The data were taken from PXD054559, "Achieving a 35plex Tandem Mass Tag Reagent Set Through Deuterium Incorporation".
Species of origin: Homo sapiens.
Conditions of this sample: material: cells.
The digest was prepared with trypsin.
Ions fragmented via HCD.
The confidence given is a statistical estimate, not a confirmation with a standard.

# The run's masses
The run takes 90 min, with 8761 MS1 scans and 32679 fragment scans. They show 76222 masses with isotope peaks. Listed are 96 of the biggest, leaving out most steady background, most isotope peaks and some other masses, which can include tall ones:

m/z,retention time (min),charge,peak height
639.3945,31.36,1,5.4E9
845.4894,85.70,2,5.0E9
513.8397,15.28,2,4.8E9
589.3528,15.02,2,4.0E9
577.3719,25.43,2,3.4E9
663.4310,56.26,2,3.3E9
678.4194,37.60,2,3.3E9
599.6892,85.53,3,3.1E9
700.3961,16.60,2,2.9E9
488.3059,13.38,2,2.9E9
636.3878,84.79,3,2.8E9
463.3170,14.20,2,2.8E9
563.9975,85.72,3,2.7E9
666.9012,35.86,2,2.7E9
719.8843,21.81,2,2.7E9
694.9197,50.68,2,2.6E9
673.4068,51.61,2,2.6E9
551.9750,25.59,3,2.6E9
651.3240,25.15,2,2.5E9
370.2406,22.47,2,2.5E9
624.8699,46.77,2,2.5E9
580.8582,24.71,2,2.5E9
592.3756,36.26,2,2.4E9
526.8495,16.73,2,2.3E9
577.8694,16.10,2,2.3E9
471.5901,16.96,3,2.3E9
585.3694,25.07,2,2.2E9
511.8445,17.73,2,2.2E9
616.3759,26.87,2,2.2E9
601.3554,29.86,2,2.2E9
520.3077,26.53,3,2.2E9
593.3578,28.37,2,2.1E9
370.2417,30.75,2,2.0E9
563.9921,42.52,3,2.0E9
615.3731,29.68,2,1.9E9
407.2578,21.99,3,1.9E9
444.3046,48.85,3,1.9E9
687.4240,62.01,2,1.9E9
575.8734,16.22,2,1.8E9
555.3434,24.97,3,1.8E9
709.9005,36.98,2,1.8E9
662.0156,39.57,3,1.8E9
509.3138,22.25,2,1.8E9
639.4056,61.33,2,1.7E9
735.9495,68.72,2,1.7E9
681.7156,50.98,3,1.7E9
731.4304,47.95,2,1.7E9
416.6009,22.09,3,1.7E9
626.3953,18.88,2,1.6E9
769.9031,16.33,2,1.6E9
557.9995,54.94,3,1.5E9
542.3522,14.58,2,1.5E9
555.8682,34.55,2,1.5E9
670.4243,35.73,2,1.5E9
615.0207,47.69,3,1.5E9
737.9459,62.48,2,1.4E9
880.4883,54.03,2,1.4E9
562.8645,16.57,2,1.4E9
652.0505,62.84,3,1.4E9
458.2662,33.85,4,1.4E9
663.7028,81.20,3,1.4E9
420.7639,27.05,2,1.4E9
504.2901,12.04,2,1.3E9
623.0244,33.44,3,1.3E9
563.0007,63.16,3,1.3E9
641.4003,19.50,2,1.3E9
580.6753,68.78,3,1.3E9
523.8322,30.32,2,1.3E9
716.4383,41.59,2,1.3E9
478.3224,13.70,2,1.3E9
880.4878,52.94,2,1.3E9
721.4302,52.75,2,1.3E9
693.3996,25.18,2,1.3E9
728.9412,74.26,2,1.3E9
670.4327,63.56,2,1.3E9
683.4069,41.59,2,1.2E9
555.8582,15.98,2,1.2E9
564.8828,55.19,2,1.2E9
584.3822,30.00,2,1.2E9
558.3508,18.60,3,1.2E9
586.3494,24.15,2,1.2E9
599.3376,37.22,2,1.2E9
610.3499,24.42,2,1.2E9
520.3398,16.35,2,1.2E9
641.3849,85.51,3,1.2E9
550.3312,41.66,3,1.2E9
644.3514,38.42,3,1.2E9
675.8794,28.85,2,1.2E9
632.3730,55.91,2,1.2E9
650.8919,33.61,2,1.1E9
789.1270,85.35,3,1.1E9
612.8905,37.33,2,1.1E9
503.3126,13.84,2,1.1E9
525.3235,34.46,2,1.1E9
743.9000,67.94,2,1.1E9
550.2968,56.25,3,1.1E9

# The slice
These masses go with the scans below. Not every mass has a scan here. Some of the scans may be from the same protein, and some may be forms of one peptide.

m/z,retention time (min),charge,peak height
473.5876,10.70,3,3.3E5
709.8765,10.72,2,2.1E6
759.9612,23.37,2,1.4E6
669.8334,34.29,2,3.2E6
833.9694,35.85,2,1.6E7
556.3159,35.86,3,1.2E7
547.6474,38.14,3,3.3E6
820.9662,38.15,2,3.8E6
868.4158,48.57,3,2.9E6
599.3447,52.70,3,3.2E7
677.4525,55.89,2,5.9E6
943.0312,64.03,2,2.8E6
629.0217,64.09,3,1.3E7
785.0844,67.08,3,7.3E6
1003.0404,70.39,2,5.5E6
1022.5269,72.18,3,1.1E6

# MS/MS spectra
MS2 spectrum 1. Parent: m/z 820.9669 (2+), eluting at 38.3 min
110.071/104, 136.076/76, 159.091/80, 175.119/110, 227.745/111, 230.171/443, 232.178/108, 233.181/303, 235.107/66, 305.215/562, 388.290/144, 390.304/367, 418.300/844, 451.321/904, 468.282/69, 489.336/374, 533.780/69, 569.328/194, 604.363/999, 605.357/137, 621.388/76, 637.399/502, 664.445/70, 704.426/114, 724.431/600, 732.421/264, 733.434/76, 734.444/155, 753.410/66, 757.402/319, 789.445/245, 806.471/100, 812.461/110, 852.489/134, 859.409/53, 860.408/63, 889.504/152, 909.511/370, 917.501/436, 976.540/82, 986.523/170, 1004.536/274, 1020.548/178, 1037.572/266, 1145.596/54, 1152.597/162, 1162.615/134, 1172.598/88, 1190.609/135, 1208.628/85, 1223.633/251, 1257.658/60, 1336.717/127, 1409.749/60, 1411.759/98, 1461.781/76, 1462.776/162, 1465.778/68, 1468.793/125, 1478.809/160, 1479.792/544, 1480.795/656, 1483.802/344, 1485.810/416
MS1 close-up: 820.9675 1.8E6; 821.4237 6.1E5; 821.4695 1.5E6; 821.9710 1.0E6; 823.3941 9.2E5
Peak labels:
ion	m/z
W immonium	159.09
intact tag	305.22
a1	390.30
b1	418.30
y1	451.32
b2	489.34
b3	604.36
y2	637.40
a4	704.43
y3	724.43
b4	732.42
b5	789.45
y4	852.49
a6	889.50
y5	909.51
b6	917.50
a7	976.54
b7-H2O	986.52
b7	1004.54
y6-NH3	1020.55
y6	1037.57
y7	1152.60
a8	1162.62
b8-H2O	1172.60
b8	1190.61
y8	1223.63
Assignment: [+304.2071]-LADQGQSWK[+304.2071], 0.99
Protein: Glutathione S-transferase P (GSTP1, P09211)

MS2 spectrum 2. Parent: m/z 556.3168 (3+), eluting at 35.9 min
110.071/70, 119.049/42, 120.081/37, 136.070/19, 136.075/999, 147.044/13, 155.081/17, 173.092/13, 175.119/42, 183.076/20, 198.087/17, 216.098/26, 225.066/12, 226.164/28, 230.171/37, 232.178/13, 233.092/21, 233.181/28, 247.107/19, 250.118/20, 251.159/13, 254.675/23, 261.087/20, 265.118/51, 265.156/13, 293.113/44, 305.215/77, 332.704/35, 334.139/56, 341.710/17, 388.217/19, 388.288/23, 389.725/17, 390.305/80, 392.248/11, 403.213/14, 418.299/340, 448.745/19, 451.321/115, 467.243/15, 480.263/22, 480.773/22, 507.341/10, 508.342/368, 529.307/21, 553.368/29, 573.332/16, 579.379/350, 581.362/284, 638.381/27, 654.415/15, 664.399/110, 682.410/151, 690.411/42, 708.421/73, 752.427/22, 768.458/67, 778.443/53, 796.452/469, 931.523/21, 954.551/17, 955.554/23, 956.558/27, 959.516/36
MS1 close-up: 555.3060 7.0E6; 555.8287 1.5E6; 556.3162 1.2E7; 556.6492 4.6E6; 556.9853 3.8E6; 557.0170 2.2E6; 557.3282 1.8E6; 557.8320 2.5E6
Peak labels:
ion	m/z
Y immonium	136.08
int TN-H2O	198.09
int TN	216.10
y1++	226.16
int YT-H2O	247.11
y2++	254.68
int YT	265.12
int YE	293.11
intact tag	305.22
a1	390.31
b1	418.30
y1	451.32
y2	508.34
a2	553.37
y3	579.38
b2	581.36
a3	654.42
b3-H2O	664.40
b3	682.41
y4-H2O	690.41
y4	708.42
a4	768.46
b4-H2O	778.44
b4	796.45
a5	931.52
b5	959.52
Assignment: [+304.2071]-IYTNYEAGK[+304.2071], 0.99
Protein: Glutathione S-transferase P (GSTP1, P09211)

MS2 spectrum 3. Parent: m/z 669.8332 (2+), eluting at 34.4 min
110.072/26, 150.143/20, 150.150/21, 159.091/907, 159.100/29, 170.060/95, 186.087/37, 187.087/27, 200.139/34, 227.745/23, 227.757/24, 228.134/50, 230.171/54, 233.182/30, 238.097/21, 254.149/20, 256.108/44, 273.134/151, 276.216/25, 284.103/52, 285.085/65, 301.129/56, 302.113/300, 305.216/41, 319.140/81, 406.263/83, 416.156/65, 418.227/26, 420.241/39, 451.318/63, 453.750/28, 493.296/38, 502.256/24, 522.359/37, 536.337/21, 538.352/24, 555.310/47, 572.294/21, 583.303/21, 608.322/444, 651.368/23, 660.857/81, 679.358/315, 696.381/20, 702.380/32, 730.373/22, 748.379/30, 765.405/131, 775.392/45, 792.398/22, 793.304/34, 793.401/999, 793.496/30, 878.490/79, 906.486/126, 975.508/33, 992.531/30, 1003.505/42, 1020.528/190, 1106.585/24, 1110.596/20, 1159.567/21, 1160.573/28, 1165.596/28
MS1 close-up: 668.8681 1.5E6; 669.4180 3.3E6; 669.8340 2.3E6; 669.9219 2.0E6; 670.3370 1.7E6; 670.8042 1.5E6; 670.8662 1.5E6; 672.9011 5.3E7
Peak labels:
ion	m/z
W immonium	159.09
int AN	186.09
int NI-CO	200.14
int NI	228.13
y2-H2O	301.13
y2-NH3	302.11
intact tag	305.22
y2	319.14
b1	406.26
y3-NH3	416.16
b2	493.30
b3	608.32
a4	651.37
b4	679.36
a5	765.41
b5-H2O	775.39
b5	793.40
a6	878.49
b6	906.49
a7	992.53
b7-NH3	1003.51
b7	1020.53
Assignment: [+304.2071]-TSDANINWN, 0.99
Protein: Serotransferrin (TF, Q29443, Bos taurus), a common contaminant

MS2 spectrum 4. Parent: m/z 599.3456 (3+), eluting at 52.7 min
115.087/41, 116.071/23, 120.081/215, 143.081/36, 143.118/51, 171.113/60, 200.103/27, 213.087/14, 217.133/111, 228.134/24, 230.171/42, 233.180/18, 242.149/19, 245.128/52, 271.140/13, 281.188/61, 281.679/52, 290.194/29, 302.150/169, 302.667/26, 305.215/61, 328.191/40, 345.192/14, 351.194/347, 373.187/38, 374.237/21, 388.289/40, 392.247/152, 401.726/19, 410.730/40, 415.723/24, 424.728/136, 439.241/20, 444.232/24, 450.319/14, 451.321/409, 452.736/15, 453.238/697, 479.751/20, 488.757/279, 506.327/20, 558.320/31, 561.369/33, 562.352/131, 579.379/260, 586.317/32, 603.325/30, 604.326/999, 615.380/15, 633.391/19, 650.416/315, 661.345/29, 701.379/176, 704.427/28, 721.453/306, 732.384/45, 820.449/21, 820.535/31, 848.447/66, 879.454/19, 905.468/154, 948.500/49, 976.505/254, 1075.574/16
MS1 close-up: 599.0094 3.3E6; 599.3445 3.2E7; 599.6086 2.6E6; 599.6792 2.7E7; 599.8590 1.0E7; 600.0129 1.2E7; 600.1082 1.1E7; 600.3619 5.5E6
Peak labels:
ion	m/z
int AA-CO	115.09
F immonium	120.08
int AA	143.08
int AV-CO	143.12
int AV	171.11
int AQ	200.10
int PD	213.09
int PF-CO	217.13
int GAV	228.13
int AVA	242.15
int PF	245.13
int AAQ	271.14
y2-NH3++	281.68
y2++	290.19
int PFG	302.15
intact tag	305.22
int PFGA	373.19
b1	392.25
y1	451.32
y2-H2O	561.37
y2-NH3	562.35
y2	579.38
b3-H2O	586.32
b3	604.33
y3-NH3	633.39
y3	650.42
b4	701.38
y4-NH3	704.43
y4	721.45
a5	820.45
b5	848.45
b6	905.47
b7	976.51
b8	1075.57
Assignment: [+304.2071]-SPDPFGAVAAQK[+304.2071], 0.99
Protein: TSC22 domain family protein 4 (TSC22D4, Q9Y3Q8)

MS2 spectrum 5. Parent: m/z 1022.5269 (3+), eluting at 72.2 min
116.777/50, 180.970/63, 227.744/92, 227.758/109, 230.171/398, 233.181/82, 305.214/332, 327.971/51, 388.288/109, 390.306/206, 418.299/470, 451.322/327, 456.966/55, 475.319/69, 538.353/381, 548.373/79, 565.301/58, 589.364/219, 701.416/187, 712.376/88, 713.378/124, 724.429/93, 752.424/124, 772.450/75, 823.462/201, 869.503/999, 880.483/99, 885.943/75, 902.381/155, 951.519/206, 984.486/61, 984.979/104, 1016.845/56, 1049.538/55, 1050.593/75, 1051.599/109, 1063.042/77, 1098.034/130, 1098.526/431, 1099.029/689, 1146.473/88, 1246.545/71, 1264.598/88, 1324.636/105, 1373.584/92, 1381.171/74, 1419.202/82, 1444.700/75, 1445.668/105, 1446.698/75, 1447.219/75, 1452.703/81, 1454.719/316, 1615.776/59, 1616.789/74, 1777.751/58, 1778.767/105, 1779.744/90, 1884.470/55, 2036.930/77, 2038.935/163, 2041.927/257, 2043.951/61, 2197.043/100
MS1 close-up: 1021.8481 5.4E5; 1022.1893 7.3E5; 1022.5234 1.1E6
Peak labels:
ion	m/z
intact tag	305.21
a1	390.31
b1	418.30
y1	451.32
b2	475.32
y2	538.35
b3	589.36
y3	701.42
a4	724.43
b4	752.42
y4	772.45
b5	823.46
y5	869.50
b6	880.48
b7	951.52
b16++	984.98
parent-NH3+++	1016.85
b8	1050.59
b18++	1099.03
b21++	1264.60
y22++	1324.64
b18	2197.04
Assignment: [+304.2071]-LGNYAGAVQDCERAICIDPAYSK[+304.2071], 0.99
Protein: Small glutamine-rich tetratricopeptide repeat-containing protein alpha (SGTA, O43765)

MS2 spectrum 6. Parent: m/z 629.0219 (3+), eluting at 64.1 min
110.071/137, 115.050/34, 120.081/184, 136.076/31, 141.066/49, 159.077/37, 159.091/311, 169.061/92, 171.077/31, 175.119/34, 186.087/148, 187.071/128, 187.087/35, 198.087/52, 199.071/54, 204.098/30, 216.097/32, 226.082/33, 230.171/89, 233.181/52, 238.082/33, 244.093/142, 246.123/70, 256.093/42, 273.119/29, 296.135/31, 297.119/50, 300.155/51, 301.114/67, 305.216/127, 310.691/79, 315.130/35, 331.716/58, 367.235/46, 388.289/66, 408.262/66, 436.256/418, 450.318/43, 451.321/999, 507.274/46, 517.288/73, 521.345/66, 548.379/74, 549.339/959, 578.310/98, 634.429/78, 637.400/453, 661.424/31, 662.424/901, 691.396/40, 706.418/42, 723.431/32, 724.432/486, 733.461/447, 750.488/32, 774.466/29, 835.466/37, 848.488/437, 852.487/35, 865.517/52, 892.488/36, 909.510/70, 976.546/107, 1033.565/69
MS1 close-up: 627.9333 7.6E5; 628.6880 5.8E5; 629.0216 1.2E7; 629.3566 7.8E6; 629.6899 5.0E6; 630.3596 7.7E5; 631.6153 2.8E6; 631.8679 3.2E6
Against scan 1, this peptide measures about 244.12 Da heavier. The peaks in common include scan 1's y1, y2, y3, y4 and y5. Moved by the same mass: that scan's b1 to 662.42 (b3 here), b2 to 733.46 (b4 here), b3 to 848.49 (b5 here), b4 to 976.55 (b6 here), b5 to 1033.57 (b7 here).
Peak labels:
ion	m/z
int AD-CO	159.08
W immonium	159.09
int QG	186.09
int AD	187.07
int QS-H2O	198.09
int QS	216.10
int DQ	244.09
int GQS	273.12
int LAD	300.16
int DQG	301.11
intact tag	305.22
y2-NH3++	310.69
int ADQ	315.13
a1	408.26
b1	436.26
y1	451.32
a2	521.35
b2	549.34
a3	634.43
y2	637.40
b3	662.42
y3-H2O	706.42
y3	724.43
b4	733.46
y4-NH3	835.47
b5	848.49
y4	852.49
y5-NH3	892.49
y5	909.51
b6	976.55
b7	1033.57
Assignment: [+304.2071]-MLLADQGQSWK[+304.2071], 0.99
Protein: Glutathione S-transferase P (GSTP1, P09211)

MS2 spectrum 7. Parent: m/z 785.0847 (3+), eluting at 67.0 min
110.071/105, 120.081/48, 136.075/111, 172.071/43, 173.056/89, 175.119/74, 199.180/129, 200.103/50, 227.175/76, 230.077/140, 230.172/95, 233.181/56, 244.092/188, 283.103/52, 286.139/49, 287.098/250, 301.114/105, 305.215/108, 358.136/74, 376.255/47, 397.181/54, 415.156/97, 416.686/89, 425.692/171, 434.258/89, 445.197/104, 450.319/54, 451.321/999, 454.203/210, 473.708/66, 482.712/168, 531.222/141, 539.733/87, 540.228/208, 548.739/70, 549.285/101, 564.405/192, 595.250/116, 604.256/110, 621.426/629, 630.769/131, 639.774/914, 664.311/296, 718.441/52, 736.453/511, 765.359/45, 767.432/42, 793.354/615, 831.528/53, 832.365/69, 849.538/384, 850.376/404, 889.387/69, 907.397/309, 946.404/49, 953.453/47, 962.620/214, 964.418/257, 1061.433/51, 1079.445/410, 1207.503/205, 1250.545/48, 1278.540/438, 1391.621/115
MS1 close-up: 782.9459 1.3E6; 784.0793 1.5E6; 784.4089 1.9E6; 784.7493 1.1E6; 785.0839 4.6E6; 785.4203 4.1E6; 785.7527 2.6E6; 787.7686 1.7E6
Peak labels:
ion	m/z
int GGG	172.07
int GD	173.06
int II-CO	199.18
int QA	200.10
int II	227.18
int GGD	230.08
int DQ	244.09
int LDG	286.14
int GGGD	287.10
int GDQ	301.11
intact tag	305.22
int GGDQ	358.14
b1	434.26
y1	451.32
b2	549.29
y2	564.41
y3	621.43
b3	664.31
y4-H2O	718.44
y4	736.45
a4	765.36
b4	793.35
y5-H2O	831.53
b5-H2O	832.37
y5	849.54
b5	850.38
b6-H2O	889.39
b6	907.40
b7-H2O	946.40
y6	962.62
b7	964.42
b8-H2O	1061.43
b8	1079.45
b9	1207.50
a10	1250.55
b10	1278.54
b11	1391.62
Assignment: [+304.2071]-EDDEGGGDQAIILDGIK[+304.2071], 0.99
Protein: Exosome complex component RRP45 (EXOSC9, Q06265)

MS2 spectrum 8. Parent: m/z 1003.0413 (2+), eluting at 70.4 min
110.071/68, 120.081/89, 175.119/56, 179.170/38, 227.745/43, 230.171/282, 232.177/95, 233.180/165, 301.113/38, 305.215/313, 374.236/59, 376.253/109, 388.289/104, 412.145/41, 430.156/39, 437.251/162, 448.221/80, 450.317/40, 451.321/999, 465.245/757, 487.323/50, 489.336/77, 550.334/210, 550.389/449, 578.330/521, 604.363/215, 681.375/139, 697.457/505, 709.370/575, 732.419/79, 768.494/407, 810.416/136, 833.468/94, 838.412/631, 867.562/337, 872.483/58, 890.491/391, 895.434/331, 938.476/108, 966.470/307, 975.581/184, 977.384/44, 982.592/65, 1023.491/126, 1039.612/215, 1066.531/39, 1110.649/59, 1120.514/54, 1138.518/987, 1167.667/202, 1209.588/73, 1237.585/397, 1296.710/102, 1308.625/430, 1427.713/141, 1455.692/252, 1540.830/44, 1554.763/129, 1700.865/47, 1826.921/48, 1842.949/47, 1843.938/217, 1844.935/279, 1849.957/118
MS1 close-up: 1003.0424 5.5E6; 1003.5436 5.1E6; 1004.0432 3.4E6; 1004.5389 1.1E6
Peak labels:
ion	m/z
F immonium	120.08
int GAGD	301.11
intact tag	305.22
a1	437.25
y1	451.32
b1	465.25
a2	550.33
y2	550.39
b2	578.33
a3	681.38
y3	697.46
b3	709.37
y4	768.49
a4	810.42
b4	838.41
y5	867.56
b5	895.43
a6	938.48
b6	966.47
y6	982.59
b7	1023.49
y7	1039.61
y8	1110.65
b8-H2O	1120.51
b8	1138.52
y9	1167.67
a9	1209.59
b9	1237.59
y10	1296.71
b10	1308.63
b11	1455.69
y12	1540.83
b12	1554.76
Assignment: [+304.2071]-C[+57.0215]LMEGAGDVAFVK[+304.2071], 0.99
Protein: Serotransferrin (TF, Q29443, Bos taurus), a common contaminant

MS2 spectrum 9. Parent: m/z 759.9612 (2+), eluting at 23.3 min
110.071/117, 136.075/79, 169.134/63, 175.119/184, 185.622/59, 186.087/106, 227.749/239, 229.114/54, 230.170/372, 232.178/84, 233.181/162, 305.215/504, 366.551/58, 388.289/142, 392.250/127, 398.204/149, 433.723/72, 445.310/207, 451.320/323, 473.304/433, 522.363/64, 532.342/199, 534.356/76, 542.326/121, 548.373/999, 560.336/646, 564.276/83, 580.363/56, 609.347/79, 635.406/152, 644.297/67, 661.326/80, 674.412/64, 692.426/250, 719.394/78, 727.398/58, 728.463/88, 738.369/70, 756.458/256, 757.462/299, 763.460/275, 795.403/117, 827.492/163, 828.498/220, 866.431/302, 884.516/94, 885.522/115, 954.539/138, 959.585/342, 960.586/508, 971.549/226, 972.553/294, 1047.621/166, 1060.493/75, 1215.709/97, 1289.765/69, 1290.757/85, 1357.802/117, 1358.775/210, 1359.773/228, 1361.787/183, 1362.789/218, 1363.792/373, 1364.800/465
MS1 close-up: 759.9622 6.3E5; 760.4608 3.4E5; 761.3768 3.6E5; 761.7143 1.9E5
Peak labels:
ion	m/z
intact tag	305.22
a2	445.31
y1	451.32
b2	473.30
a3	532.34
b3-H2O	542.33
y2	548.37
b3	560.34
y3	635.41
y4-H2O	674.41
y4	692.43
a5	728.46
b5	756.46
y5	763.46
b6	827.49
b7	884.52
y7	959.59
b8	971.55
Assignment: [+304.2071]-PASPVAGSPK[+304.2071], 0.99
Protein: Bifunctional coenzyme A synthase (COASY, Q13057)

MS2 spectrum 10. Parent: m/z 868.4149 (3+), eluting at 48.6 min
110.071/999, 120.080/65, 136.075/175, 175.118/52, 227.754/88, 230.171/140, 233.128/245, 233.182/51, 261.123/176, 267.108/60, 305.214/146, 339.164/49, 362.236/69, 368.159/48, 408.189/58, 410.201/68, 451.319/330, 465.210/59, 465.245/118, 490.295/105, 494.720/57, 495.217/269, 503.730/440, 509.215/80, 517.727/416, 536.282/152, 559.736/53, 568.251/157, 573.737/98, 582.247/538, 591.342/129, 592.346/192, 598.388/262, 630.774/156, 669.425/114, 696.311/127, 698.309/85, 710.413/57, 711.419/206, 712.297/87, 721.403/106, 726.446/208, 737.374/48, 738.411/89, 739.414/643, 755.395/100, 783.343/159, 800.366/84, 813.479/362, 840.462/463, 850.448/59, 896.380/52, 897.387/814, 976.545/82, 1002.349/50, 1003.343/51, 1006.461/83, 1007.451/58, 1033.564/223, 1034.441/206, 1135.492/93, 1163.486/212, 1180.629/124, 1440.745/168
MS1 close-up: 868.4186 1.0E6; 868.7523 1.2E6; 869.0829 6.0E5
Peak labels:
ion	m/z
H immonium	110.07
F immonium	120.08
Y immonium	136.08
int PY-CO	233.13
int PY	261.12
int HE	267.11
intact tag	305.21
int YFG	368.16
int PYF	408.19
y1	451.32
int PYFG	465.21
b1	465.25
b6-NH3++	509.22
b6++	517.73
b2	536.28
b7-NH3++	573.74
b7++	582.25
y2	598.39
b8++	630.77
y3	669.43
b3	696.31
y4	726.45
b4	783.34
y5	813.48
b5	897.39
y6	976.55
y7	1033.56
b6	1034.44
a7	1135.49
b7	1163.49
y8	1180.63
y10	1440.75
Assignment: [+304.2071]-C[+57.0215]AC[+57.0215]SNHEPYFGYSGAFK[+304.2071], 0.99
Protein: Serotransferrin (TF, Q29443, Bos taurus), a common contaminant

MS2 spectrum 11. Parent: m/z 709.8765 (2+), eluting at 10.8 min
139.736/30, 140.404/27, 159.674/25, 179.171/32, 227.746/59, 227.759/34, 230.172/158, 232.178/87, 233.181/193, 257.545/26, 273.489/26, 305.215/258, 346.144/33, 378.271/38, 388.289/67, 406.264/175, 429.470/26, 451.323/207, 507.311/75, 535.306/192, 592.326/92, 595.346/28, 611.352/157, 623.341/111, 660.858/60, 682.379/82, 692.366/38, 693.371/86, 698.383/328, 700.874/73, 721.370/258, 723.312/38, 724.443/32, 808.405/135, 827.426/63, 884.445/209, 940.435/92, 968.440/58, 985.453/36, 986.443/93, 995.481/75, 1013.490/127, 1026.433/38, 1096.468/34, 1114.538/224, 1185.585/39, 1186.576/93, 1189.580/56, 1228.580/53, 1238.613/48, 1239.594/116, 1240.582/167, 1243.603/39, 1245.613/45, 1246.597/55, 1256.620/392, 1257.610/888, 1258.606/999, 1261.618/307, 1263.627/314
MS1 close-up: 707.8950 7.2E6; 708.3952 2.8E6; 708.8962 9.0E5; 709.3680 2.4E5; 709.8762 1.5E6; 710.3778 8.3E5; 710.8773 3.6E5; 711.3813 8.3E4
Peak labels:
ion	m/z
intact tag	305.22
a1	378.27
b1	406.26
y1	451.32
a2	507.31
b2	535.31
b3	592.33
y2	611.35
a4	693.37
y3	698.38
parent-H2O++	700.87
b4	721.37
b5	808.41
y4	827.43
y5	884.45
a6	940.44
b6	968.44
y6-H2O	995.48
y6	1013.49
Assignment: [+304.2071]-TEGESC[+57.0215]K[+304.2071], 0.99
Protein: Serotransferrin (TF, Q29443, Bos taurus), a common contaminant

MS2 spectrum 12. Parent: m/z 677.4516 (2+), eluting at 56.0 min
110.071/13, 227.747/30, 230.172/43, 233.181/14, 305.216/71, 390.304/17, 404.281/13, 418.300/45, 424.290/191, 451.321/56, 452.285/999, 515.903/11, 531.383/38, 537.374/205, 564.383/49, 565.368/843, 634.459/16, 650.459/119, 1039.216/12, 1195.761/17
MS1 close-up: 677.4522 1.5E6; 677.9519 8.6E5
Peak labels: nothing assigned
Assignment: no confident match

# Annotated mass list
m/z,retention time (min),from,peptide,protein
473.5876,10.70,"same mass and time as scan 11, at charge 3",[+304.2071]-TEGESC[+57.0215]K[+304.2071],"TF of Bos taurus, a contaminant"
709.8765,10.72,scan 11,[+304.2071]-TEGESC[+57.0215]K[+304.2071],"TF of Bos taurus, a contaminant"
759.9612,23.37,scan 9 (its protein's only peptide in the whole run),[+304.2071]-PASPVAGSPK[+304.2071],COASY (rests on one peptide)
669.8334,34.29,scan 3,[+304.2071]-TSDANINWN,"TF of Bos taurus, a contaminant"
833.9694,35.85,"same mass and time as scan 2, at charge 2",[+304.2071]-IYTNYEAGK[+304.2071],GSTP1
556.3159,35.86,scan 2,[+304.2071]-IYTNYEAGK[+304.2071],GSTP1
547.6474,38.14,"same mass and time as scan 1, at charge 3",[+304.2071]-LADQGQSWK[+304.2071],GSTP1
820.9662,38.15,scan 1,[+304.2071]-LADQGQSWK[+304.2071],GSTP1
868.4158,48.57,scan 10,[+304.2071]-C[+57.0215]AC[+57.0215]SNHEPYFGYSGAFK[+304.2071],"TF of Bos taurus, a contaminant"
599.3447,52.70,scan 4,[+304.2071]-SPDPFGAVAAQK[+304.2071],TSC22D4
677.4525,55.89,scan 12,unknown,-
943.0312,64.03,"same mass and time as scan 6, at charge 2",[+304.2071]-MLLADQGQSWK[+304.2071],GSTP1
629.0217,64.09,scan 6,[+304.2071]-MLLADQGQSWK[+304.2071],GSTP1
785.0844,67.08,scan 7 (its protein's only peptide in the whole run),[+304.2071]-EDDEGGGDQAIILDGIK[+304.2071],EXOSC9 (rests on one peptide)
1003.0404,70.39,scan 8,[+304.2071]-C[+57.0215]LMEGAGDVAFVK[+304.2071],"TF of Bos taurus, a contaminant"
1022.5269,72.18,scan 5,[+304.2071]-LGNYAGAVQDCERAICIDPAYSK[+304.2071],SGTA

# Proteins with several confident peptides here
- Scans 1, 2 and 6: 3 peptides of Glutathione S-transferase P (GSTP1, P09211). These scans cover residues 20-30 and 108-116 of its 210 residues.
- Scans 3, 8, 10 and 11: 4 peptides of Serotransferrin (TF, Q29443, Bos taurus), a common contaminant. These scans cover residues 200-229, 436-442 and 457-465 of its 704 residues.